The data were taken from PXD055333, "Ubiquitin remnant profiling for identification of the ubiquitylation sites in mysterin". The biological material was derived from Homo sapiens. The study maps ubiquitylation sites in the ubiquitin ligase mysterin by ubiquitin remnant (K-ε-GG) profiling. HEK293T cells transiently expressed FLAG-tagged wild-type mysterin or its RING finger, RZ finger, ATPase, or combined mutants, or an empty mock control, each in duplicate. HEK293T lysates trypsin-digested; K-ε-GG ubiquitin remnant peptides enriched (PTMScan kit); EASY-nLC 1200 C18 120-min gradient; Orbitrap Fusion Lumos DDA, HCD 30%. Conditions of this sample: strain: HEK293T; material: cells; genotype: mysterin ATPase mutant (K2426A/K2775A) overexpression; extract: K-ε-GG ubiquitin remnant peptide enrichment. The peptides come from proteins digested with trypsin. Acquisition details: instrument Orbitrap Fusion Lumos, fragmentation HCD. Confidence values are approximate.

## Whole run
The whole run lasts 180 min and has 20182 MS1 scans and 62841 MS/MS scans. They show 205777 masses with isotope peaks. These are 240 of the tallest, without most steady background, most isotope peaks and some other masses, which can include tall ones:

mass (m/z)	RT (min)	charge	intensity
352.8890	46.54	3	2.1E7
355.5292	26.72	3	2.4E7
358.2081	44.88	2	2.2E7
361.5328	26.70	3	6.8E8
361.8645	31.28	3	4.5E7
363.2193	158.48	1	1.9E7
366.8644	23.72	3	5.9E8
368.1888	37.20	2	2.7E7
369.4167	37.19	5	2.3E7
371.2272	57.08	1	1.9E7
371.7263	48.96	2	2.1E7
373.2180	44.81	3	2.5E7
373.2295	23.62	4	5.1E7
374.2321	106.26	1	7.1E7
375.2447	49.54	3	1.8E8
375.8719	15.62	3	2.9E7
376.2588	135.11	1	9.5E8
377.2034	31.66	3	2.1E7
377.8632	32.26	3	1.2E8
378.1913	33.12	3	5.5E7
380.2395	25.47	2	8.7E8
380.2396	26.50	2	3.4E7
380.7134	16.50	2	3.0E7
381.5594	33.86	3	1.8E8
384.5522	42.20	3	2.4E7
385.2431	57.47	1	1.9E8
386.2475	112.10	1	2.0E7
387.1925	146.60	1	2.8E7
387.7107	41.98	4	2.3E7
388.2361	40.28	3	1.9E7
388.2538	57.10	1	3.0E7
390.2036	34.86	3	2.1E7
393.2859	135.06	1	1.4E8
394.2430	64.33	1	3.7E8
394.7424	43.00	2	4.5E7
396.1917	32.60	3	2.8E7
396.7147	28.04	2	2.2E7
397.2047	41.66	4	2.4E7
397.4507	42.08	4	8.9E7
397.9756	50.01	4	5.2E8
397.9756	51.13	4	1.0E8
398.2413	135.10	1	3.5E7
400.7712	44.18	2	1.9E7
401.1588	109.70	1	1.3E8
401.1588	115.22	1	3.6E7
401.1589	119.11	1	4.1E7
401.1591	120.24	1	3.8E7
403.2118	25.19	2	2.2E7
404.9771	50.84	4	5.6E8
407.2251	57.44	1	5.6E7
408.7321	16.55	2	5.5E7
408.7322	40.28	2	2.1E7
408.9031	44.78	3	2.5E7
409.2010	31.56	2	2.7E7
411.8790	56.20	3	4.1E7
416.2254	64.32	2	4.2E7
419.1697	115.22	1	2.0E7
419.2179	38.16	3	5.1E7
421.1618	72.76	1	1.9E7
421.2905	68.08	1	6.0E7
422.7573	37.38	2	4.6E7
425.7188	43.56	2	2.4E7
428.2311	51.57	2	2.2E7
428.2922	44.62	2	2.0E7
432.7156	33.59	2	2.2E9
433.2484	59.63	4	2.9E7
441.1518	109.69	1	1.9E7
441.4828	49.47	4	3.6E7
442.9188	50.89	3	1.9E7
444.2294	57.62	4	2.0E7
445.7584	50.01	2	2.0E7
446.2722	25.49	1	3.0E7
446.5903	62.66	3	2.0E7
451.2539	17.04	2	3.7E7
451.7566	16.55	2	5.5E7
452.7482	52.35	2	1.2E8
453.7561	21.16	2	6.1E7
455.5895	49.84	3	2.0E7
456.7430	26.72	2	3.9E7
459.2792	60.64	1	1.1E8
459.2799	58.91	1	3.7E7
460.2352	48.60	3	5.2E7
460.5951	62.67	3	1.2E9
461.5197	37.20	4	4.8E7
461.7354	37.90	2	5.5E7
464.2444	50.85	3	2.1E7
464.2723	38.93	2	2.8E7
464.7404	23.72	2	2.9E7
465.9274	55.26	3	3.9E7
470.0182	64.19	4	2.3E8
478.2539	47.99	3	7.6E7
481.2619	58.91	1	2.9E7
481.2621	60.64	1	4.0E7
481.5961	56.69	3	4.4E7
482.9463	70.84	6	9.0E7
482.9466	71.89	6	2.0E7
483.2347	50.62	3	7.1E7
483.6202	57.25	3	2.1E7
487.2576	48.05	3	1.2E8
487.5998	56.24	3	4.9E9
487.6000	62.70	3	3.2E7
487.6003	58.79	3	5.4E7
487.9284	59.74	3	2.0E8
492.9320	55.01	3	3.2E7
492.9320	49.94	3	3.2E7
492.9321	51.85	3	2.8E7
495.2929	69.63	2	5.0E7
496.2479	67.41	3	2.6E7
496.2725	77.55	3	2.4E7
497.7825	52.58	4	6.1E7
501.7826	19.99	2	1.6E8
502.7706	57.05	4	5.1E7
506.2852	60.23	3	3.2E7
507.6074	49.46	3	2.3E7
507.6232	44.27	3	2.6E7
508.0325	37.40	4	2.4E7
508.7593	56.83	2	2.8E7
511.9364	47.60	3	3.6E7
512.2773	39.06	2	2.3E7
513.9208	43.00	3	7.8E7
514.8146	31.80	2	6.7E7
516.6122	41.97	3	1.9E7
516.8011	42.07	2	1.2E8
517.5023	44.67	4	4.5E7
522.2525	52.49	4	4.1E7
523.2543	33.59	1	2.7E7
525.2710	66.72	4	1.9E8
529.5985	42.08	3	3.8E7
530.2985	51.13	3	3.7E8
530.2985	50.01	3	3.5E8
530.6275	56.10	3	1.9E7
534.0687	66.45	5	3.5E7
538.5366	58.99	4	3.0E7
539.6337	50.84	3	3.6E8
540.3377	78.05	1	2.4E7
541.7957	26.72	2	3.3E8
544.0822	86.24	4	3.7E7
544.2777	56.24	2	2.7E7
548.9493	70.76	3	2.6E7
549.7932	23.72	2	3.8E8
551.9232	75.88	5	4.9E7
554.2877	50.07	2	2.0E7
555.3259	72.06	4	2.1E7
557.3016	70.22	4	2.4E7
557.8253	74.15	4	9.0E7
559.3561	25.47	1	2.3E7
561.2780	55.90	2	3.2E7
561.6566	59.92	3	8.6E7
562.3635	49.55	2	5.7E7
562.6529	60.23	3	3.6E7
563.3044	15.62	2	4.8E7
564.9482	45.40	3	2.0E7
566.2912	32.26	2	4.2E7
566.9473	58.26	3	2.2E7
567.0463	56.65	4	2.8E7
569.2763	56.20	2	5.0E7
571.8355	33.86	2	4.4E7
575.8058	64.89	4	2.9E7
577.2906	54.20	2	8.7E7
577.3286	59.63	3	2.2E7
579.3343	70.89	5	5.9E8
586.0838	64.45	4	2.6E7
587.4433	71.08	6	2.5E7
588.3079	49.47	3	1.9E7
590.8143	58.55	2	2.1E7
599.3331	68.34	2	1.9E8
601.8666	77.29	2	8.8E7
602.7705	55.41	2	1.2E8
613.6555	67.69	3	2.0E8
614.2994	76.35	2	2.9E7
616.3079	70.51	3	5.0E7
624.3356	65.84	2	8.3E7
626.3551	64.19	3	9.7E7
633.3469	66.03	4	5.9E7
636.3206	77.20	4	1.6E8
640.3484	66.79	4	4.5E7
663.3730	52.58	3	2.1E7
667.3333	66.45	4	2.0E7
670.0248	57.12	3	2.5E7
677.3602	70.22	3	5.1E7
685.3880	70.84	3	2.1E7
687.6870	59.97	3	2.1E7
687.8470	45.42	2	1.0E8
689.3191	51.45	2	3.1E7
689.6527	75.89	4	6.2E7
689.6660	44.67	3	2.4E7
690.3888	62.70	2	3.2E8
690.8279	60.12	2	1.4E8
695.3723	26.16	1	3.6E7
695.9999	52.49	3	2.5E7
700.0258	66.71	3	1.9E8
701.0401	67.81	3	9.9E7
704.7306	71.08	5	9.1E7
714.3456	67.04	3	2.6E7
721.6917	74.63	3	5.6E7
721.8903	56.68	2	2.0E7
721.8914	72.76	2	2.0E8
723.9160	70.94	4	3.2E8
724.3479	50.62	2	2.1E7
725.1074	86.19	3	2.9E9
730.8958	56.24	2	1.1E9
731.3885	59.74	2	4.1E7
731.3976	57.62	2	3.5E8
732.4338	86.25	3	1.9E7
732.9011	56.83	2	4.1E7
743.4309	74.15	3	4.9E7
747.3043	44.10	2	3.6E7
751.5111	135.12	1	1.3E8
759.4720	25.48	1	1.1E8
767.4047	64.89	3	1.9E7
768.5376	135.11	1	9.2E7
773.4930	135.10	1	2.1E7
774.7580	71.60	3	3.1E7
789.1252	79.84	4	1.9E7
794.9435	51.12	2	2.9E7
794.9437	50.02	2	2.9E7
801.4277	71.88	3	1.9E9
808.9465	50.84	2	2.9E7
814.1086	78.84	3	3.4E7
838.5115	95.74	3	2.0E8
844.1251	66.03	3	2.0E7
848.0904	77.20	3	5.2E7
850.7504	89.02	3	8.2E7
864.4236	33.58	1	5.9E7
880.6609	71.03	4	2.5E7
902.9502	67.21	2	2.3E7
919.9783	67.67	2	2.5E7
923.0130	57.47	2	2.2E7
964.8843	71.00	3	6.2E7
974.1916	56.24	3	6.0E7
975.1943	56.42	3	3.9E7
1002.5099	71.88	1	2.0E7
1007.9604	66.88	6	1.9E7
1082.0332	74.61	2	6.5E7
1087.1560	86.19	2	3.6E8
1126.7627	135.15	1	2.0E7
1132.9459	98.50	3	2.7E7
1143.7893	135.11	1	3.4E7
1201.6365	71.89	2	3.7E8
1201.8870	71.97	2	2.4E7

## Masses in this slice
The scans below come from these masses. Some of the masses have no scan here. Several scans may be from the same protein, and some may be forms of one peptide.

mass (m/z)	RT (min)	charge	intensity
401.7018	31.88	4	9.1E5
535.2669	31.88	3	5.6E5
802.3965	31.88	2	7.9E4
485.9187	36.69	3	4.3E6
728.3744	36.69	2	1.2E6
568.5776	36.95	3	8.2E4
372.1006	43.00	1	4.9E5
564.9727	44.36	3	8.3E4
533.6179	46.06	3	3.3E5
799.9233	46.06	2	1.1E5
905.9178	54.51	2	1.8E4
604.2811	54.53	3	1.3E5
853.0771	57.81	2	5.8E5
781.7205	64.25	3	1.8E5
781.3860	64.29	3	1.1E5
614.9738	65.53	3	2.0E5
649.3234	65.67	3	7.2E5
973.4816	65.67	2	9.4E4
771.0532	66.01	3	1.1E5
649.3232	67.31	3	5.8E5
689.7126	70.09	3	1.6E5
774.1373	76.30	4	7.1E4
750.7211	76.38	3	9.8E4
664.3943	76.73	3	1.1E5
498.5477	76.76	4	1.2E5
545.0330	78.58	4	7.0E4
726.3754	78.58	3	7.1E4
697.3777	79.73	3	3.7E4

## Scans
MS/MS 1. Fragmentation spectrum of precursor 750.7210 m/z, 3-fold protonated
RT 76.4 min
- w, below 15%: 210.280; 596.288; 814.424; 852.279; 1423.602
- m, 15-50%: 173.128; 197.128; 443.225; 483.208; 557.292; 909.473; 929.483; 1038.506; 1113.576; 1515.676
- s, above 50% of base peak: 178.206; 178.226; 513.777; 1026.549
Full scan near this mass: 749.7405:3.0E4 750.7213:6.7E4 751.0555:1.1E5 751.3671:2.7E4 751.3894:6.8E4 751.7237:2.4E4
Peak identities: y6+ = 929.483, y7+ +P = 1026.549, y7++ = 513.777, y8+ +S = 1113.576, y8++ = 557.292, b4+ = 483.208, b5+ +L = 596.288, b8+ +KGQ = 909.473, b9+ +E = 1038.506, a2+ = 197.128, internal KGQE = 443.225
Assignment: (pyro)-QIEELKGQEVSPK(gg)VYFMK (prob. 80%); alternatively (pyro)-QIEELKGQEVSPKVYFMK(gg) (prob. 5%)
Too few site-determining ions to place the modification firmly.

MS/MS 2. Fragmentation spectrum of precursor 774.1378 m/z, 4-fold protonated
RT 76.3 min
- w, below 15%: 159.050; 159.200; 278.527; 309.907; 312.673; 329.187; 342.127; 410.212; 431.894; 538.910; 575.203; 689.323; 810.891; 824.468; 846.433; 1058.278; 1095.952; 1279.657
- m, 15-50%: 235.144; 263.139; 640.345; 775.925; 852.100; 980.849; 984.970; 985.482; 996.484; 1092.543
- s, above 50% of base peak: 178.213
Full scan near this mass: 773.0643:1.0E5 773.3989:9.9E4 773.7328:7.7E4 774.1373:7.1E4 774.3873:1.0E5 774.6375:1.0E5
Peak identities: y6+ = 689.323, y9+ +HAV = 996.484, y12+ +GLI = 1279.657, y12++ = 640.345, y15++ +GTI = 775.925, y19++ = 984.970, b2+ +VY = 263.139, b3+ +F = 410.212, y10-NH3+ = 1092.543, a2+ = 235.144
Assignment: VYFMK(gg)QTIGNSC(cam)GTIGLIHAVANNQDK (prob. 90%)

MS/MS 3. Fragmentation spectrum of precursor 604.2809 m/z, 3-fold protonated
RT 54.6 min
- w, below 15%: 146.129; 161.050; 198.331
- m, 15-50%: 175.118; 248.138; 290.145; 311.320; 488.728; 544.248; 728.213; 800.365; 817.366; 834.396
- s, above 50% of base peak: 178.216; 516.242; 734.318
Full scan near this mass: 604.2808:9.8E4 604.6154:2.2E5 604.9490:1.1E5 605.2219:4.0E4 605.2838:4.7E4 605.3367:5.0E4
Peak identities: y1+ +R = 175.118, y2+ +D = 290.145, y4+ +PE = 516.242, y6+ +MS = 734.318, y7++ +K(gg) = 488.728, y8-H2O++ = 544.248, b7-H2O+ = 817.366, a2+ = 248.138
Assignment: QFLSETEK(gg)MSPEDR (prob. 90%)

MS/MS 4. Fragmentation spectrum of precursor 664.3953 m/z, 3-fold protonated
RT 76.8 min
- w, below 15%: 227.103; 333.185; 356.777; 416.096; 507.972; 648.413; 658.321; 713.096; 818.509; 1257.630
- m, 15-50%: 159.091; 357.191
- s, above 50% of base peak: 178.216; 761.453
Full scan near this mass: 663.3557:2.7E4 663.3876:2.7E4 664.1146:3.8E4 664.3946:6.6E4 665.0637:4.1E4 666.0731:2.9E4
Peak identities: y11++ = 648.413, y13++ +PE = 761.453, b3+ +GLW = 357.191, imm(W) = 159.091
Assignment: GLWIPEGEK(gg)VKIPVAIK (prob. 35%); alternatively GLWIPEGEKVK(gg)IPVAIK (prob. 20%); alternatively GLWIPEGEKVKIPVAIK(gg) (prob. 5%); alternatively something else (prob. 40%)
Too few site-determining ions to place the modification firmly.

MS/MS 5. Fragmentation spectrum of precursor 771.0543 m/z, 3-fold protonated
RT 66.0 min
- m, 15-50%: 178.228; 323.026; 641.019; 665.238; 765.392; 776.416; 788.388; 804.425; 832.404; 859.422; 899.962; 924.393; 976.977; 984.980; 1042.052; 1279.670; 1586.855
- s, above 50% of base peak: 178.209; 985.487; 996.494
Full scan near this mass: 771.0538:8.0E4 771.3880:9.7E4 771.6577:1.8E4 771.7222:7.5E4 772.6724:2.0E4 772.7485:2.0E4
Compared with scan 2, this peptide measures about 782.38 Da lighter. Shared peaks include that scan's y9+, y12+ and y19++.
Peak identities: y7+ = 788.388, y8+ +A = 859.422, y9+ +H = 996.494, y12+ +GLI = 1279.670, y19++ = 984.980, y19++ M+1 = 985.487
Assignment: QTIGNSC(cam)GTIGLIHAVANNQDK (prob. 60%); alternatively something else (prob. 40%)

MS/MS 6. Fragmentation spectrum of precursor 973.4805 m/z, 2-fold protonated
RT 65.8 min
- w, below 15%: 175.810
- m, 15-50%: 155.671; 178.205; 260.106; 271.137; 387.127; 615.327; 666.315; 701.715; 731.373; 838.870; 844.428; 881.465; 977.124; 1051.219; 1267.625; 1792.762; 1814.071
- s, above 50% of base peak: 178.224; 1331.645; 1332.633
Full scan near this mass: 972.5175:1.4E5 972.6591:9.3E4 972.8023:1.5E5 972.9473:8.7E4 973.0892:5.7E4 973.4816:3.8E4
Peak identities: y6+ = 731.373, y11++ = 666.315, b2+ +MQ = 260.106, b4+ +LK(gg) = 615.327, y11-CH4SO+ = 1267.625
Assignment: MQLK(gg)PM(ox)EINPEMLNK (prob. 60%); alternatively something else (prob. 40%)

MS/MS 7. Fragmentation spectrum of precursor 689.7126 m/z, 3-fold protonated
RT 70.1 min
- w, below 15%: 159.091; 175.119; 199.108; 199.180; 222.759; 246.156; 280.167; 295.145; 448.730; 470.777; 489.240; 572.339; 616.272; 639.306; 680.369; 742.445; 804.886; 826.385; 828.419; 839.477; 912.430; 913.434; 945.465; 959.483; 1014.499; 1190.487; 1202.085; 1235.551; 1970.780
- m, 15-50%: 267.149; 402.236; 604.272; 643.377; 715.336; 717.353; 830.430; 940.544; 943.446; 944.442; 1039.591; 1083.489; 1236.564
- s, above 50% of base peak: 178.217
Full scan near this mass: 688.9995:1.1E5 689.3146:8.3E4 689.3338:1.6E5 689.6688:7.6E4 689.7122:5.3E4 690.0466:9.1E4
Peak identities: y4+ = 402.236, y6+ +GI = 572.339, y7+ +A = 643.377, y8+ +V = 742.445, y10+ +PT = 940.544, y10++ = 470.777, b7+ = 1014.499, imm(W) = 159.091
Assignment: WEQQSK(gg)LLPTVAGIPASK (prob. 90%)
Looks chimeric with: RAEDGSVIDYELIDQDAR [z=3] - y1+ = 175.119, y2+ = 246.156, y4+ = 489.240, y5+ = 604.272, b6+ = 616.272, b7+ = 715.336, y6+ = 717.353, b8+ = 828.419, y7+ = 830.430, b9+ = 943.446, y8+ = 959.483, b11+ = 1235.551

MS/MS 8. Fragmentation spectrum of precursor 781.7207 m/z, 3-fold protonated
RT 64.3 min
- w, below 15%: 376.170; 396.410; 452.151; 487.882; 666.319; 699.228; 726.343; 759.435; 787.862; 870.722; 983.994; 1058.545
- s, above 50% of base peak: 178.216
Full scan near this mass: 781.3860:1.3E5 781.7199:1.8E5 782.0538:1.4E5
Peak identities: y6+ = 759.435, y18++ = 983.994, b3+ +MPF = 376.170
Assignment: MPFPVNHGASSEDTLLK(gg)DAAK at M+1 (prob. 55%); alternatively something else (prob. 45%)

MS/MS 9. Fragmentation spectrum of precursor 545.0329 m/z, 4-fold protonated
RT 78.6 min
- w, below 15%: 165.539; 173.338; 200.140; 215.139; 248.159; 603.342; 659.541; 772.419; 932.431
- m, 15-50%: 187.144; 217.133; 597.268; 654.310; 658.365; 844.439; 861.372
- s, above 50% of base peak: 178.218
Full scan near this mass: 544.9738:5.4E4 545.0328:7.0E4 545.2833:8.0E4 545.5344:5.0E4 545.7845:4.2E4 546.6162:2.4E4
Peak identities: y2+ +TK = 248.159, y7+ = 861.372, y8+ +A = 932.431, y11++ +GGF = 597.268, b2+ +TL = 215.139, a2+ = 187.144
Assignment: TLMK(gg)ALVLGGFAHMDTETK (prob. 90%)

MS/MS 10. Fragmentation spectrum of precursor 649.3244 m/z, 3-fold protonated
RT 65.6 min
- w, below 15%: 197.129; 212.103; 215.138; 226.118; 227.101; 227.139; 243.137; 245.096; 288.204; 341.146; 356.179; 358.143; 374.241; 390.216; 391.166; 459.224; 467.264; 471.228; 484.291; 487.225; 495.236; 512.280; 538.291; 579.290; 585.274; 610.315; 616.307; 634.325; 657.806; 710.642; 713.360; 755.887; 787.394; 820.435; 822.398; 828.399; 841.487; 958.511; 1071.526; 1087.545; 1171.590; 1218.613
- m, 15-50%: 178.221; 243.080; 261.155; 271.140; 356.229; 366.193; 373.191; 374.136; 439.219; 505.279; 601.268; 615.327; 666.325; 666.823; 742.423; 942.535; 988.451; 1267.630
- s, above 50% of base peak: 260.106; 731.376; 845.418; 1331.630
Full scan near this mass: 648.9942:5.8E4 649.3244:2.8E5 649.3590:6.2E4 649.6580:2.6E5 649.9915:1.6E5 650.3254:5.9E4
Peak identities: y2+ +NK = 261.155, y3+ +L = 374.241, y4+ +M = 505.279, y5+ +E = 634.325, y6+ +P = 731.376, y6++ = 366.193, y7+ +N = 845.418, y8+ +I = 958.511, y9+ +E = 1087.545, y11+ +PM(ox) = 1331.630, y11++ = 666.325, y12++ +K(gg) = 787.394, b2+ +MQ = 260.106, b3+ +L = 373.191, b4+ +K(gg) = 615.327, b7+ +PM(ox)E = 988.451, y3-H2O+ = 356.229, y5-H2O+ = 616.307, y6-H2O+ = 713.360, y7-NH3+ = 828.399, y11-CH4SO+ = 1267.630, y11-NH3++ = 657.806, b2-NH3+ = 243.080, internal NP = 212.103, internal PE = 227.101, internal PM(ox) = 245.096, internal NPE = 341.146, internal PEM = 358.143, internal PM(ox)E = 374.136, internal PEML = 471.228, internal QLK(gg) = 484.291, internal PM(ox)EI = 487.225, internal PEMLN = 585.274, internal PM(ox)EIN = 601.268, y11++ M+1 = 666.823
Assignment: MQLK(gg)PM(ox)EINPEMLNK (prob. 99%)

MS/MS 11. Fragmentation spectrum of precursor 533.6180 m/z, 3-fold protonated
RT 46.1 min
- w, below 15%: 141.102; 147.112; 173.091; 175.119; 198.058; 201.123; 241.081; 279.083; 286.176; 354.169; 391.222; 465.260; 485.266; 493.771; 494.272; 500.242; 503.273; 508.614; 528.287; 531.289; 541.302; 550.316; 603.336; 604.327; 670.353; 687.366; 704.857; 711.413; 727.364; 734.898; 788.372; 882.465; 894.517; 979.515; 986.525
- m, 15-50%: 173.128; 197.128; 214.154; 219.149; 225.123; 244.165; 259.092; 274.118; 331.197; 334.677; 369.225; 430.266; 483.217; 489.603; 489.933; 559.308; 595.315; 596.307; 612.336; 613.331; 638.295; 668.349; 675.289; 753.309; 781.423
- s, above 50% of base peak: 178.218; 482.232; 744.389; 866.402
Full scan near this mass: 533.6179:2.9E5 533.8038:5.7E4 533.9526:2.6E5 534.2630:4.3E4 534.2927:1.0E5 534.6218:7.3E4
Peak identities: y1+ +K = 147.112, y2+ +P = 244.165, y3+ +S = 331.197, y4+ +V = 430.266, y5+ +E = 559.308, y6+ +Q = 687.366, y7+ +G = 744.389, y8+ +K(gg) = 986.525, y8++ = 493.771, y5-H2O+ = 541.302, y7-NH3+ = 727.364, b2-NH3+ = 225.123, b3-NH3+ = 354.169, a2+ = 214.154, internal EE-H2O = 241.081, internal EE = 259.092
Assignment: QIEELK(gg)GQEVSPK (prob. 99%)

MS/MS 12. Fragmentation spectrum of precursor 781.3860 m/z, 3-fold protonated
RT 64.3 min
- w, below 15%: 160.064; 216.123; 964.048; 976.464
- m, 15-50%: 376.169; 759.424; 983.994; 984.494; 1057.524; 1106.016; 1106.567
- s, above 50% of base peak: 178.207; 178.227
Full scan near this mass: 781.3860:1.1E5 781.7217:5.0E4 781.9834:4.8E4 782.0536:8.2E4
Peak identities: y6+ = 759.424, y18++ = 983.994, y19++ +F = 1057.524, b3+ +MPF = 376.169, y18++ M+1 = 984.494
Assignment: MPFPVNHGASSEDTLLK(gg)DAAK (prob. 55%); alternatively MPFPVNHGASSEDTLLKDAAK(gg) (prob. 5%); alternatively something else (prob. 40%)
Too few site-determining ions to place the modification firmly.

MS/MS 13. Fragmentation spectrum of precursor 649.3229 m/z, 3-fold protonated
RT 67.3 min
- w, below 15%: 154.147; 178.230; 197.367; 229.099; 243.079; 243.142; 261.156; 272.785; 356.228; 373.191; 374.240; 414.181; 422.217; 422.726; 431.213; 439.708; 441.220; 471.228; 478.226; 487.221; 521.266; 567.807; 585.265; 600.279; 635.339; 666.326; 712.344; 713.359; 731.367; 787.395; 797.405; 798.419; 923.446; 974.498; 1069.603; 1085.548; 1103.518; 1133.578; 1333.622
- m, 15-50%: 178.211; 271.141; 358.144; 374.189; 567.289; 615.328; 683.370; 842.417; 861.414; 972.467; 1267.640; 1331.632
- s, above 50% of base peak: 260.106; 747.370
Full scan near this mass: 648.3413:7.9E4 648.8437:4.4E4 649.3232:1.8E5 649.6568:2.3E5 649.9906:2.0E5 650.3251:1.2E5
The same precursor as scan 10, but 2 min later. A modification may sit on another residue here, which would move the fragments between the two sites. Recurring here: that scan's b2+, b3+, b4+, y2+, y3+, y11+, y11++ and y12++.
Peak identities: y2+ +NK = 261.156, y3+ +L = 374.240, y6+ +PEM(ox) = 747.370, y6++ = 374.189, y7+ +N = 861.414, y7++ = 431.213, y8+ +I = 974.498, y11+ +PME = 1331.632, y11++ = 666.326, y12++ +K(gg) = 787.395, b2+ +MQ = 260.106, b3+ +L = 373.191, b4+ +K(gg) = 615.328, b6++ +PM = 422.217, b7+ +E = 972.467, b8+ +I = 1085.548, y3-H2O+ = 356.228, y6-CH4SO+ = 683.370, y11-CH4SO+ = 1267.640, b2-NH3+ = 243.079, b7-NH3++ = 478.226, internal PM = 229.099, internal PME = 358.144, internal PMEI = 471.228, internal PEM(ox)L = 487.221, internal K(gg)PME = 600.279
Assignment: MQLK(gg)PMEINPEM(ox)LNK (prob. 99%)

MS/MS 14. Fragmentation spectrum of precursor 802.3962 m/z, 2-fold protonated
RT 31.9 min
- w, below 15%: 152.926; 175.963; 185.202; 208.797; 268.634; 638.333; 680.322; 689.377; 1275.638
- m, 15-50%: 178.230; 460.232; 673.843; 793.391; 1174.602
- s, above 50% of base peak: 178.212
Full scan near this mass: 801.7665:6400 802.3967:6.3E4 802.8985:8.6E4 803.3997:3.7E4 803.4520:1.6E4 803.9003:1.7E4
Peak identities: y4+ = 460.232, y6+ +TK = 689.377, y10+ = 1174.602, y11+ +T = 1275.638, y11++ = 638.333, y12++ +A = 673.843, p-H2O++ = 793.391
Assignment: EQATGAK(gg)DTKPMGR (prob. 85%); alternatively something else (prob. 15%)

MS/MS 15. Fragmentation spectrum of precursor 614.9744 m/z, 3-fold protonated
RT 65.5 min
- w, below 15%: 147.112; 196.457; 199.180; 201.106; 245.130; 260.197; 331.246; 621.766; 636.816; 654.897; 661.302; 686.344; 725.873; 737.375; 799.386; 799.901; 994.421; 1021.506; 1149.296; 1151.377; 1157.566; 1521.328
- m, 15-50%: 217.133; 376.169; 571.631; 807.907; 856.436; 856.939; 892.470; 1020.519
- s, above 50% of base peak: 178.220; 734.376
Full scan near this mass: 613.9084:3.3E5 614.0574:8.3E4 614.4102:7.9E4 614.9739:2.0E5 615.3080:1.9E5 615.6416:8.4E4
Peak identities: y1+ +K = 147.112, y2+ +L = 260.197, y8+ = 892.470, y10+ +GA = 1020.519, y11+ +H = 1157.566, y14++ +PVN = 734.376, y15++ +F = 807.907, y16++ +P = 856.436, b3+ +MPF = 376.169, y14-NH3++ = 725.873, y15-NH3++ = 799.386, a2+ = 201.106, internal PF-CO = 217.133, internal PF = 245.130, y16++ M+1 = 856.939
Assignment: MPFPVNHGASSEDTLLK (prob. 99%)

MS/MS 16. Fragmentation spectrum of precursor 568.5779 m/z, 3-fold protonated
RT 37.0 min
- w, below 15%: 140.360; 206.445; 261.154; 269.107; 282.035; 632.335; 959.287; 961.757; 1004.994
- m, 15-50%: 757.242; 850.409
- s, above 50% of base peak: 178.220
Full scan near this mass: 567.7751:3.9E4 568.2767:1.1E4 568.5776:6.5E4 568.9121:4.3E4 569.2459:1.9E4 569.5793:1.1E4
Peak identities: y3+ +GGK = 261.154, y5+ +K(gg)E = 632.335, b2+ +HM = 269.107, b6+ = 757.242, b8+ +SD = 959.287
Assignment: HMEDEDSDLK(gg)EGGK (prob. 90%)

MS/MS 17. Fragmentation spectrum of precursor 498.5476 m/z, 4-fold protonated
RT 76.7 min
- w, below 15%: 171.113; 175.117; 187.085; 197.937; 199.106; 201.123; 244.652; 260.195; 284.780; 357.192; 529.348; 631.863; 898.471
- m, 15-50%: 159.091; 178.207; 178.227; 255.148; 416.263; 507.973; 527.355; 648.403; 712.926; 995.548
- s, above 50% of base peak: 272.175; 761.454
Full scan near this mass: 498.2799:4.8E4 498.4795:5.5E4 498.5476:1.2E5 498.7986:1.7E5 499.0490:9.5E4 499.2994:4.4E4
Peak identities: y2+ +IK = 260.195, y5+ +PVA = 527.355, y11++ = 648.403, y12++ +E = 712.926, y13++ +P = 761.454, y13+++ = 507.973, b2+ +GL = 171.113, b3+ +W = 357.192, imm(W) = 159.091
Assignment: GLWIPEGEK(gg)VKIPVAIK (prob. 50%); alternatively GLWIPEGEKVK(gg)IPVAIK (prob. 40%)
Too few site-determining ions to place the modification firmly.

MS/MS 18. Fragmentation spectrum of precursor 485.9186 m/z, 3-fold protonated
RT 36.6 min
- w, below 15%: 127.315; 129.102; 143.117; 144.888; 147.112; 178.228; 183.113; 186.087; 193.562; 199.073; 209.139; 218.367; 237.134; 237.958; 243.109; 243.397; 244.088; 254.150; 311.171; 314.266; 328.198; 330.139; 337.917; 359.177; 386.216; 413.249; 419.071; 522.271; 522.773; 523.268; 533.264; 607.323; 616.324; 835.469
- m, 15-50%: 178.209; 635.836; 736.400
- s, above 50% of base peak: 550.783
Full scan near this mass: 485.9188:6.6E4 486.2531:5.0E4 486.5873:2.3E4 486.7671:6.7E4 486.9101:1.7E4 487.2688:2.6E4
Peak identities: y4+ = 386.216, y12++ = 522.271, y13++ +G = 550.783, y14++ +L = 607.323, y15++ +G = 635.836, b3+ +GGA = 186.087, b4+ +G = 243.109, b8-H2O+ = 523.268, y12++ M+1 = 522.773
Assignment: GGAGLGAGSGGATRPGGR (prob. 90%)

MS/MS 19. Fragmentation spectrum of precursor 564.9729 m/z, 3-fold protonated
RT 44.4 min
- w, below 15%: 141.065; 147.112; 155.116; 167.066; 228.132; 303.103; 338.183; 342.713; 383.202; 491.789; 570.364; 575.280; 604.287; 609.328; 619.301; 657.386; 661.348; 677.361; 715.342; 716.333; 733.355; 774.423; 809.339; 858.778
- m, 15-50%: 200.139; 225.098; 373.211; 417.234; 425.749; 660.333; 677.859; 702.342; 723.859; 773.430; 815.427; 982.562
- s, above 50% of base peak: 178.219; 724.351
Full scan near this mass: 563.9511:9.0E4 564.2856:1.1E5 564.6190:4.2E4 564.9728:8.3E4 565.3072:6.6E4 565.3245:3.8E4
Peak identities: y1+ +K = 147.112, y3+ +PE = 373.211, y6+ +SQN = 702.342, y7+ +L = 815.427, b2+ +SH = 225.098, b3+ +I = 338.183, b6++ +K(gg)NA = 383.202
Assignment: SHIK(gg)NALLSQNPEK (prob. 99%)

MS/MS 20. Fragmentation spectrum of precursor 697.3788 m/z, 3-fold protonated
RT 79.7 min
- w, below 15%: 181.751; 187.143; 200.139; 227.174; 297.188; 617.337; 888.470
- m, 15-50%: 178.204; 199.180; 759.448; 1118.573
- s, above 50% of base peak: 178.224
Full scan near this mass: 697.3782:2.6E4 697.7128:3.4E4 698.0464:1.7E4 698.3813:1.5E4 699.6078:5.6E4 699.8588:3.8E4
Peak identities: y7+ = 759.448, y8+ +E = 888.470, y10+ +TE = 1118.573, b2+ +LI = 227.174, a2+ = 199.180
Assignment: LIQFEK(gg)VTEEPMGITLK (prob. 90%)

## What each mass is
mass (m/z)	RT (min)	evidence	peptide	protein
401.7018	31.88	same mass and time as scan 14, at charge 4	EQATGAK(gg)DTKPMGR	MCL1
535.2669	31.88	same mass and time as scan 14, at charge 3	EQATGAK(gg)DTKPMGR	MCL1
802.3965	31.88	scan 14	EQATGAK(gg)DTKPMGR	MCL1
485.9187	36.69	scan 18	GGAGLGAGSGGATRPGGR	MCL1
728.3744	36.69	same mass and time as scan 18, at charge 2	GGAGLGAGSGGATRPGGR	MCL1
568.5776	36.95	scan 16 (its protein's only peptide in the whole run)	HMEDEDSDLK(gg)EGGK	CERK (rests on one peptide)
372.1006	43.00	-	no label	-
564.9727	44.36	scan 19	SHIK(gg)NALLSQNPEK	MPP1
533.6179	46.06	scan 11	QIEELK(gg)GQEVSPK	UCHL1
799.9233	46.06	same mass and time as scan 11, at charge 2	QIEELK(gg)GQEVSPK	UCHL1
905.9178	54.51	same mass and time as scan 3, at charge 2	QFLSETEK(gg)MSPEDR	UCHL1
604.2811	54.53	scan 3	QFLSETEK(gg)MSPEDR	UCHL1
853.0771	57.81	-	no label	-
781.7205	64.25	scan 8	MPFPVNHGASSEDTLLK(gg)DAAK at M+1 (uncertain)	UCHL1, if the peptide is right
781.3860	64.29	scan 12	MPFPVNHGASSEDTLLK(gg)DAAK (uncertain)	UCHL1, if the peptide is right
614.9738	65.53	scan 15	MPFPVNHGASSEDTLLK	UCHL1
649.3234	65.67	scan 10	MQLK(gg)PM(ox)EINPEMLNK	UCHL1
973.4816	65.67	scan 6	MQLK(gg)PM(ox)EINPEMLNK (uncertain)	UCHL1, if the peptide is right
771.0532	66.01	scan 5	QTIGNSC(cam)GTIGLIHAVANNQDK (uncertain)	UCHL1, if the peptide is right
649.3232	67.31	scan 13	MQLK(gg)PMEINPEM(ox)LNK	UCHL1
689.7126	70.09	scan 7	WEQQSK(gg)LLPTVAGIPASK	L3MBTL3
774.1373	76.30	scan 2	VYFMK(gg)QTIGNSC(cam)GTIGLIHAVANNQDK	UCHL1
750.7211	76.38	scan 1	(pyro)-QIEELKGQEVSPK(gg)VYFMK (site uncertain)	UCHL1
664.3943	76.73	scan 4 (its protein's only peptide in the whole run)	GLWIPEGEK(gg)VKIPVAIK (only a guess)	EGFR, if the peptide is right (rests on one peptide)
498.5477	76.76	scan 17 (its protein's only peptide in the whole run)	GLWIPEGEK(gg)VKIPVAIK (site uncertain)	EGFR (rests on one peptide)
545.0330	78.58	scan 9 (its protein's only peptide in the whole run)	TLMK(gg)ALVLGGFAHMDTETK	XPO4 (rests on one peptide)
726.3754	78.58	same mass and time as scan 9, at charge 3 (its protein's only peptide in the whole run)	TLMK(gg)ALVLGGFAHMDTETK	XPO4 (rests on one peptide)
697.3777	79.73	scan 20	LIQFEK(gg)VTEEPMGITLK	MPP1

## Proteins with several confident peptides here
- Scans 1, 2, 3, 10, 11, 13 and 15: 6 peptides of Ubiquitin carboxyl-terminal hydrolase isozyme L1 (UCHL1, P09936). These scans cover residues 1-15, 66-105, 116-129 and 179-195 of its 223 residues. Scans 5, 6, 8 and 12 may belong here too.
- Scans 14 and 18: 2 peptides of Induced myeloid leukemia cell differentiation protein Mcl-1 (MCL1, Q07820). These scans cover residues 17-34 and 188-201 of its 350 residues.
- Scans 19 and 20: 2 peptides of 55 kDa erythrocyte membrane protein (MPP1, Q00013). These scans cover residues 71-87 and 296-309 of its 466 residues.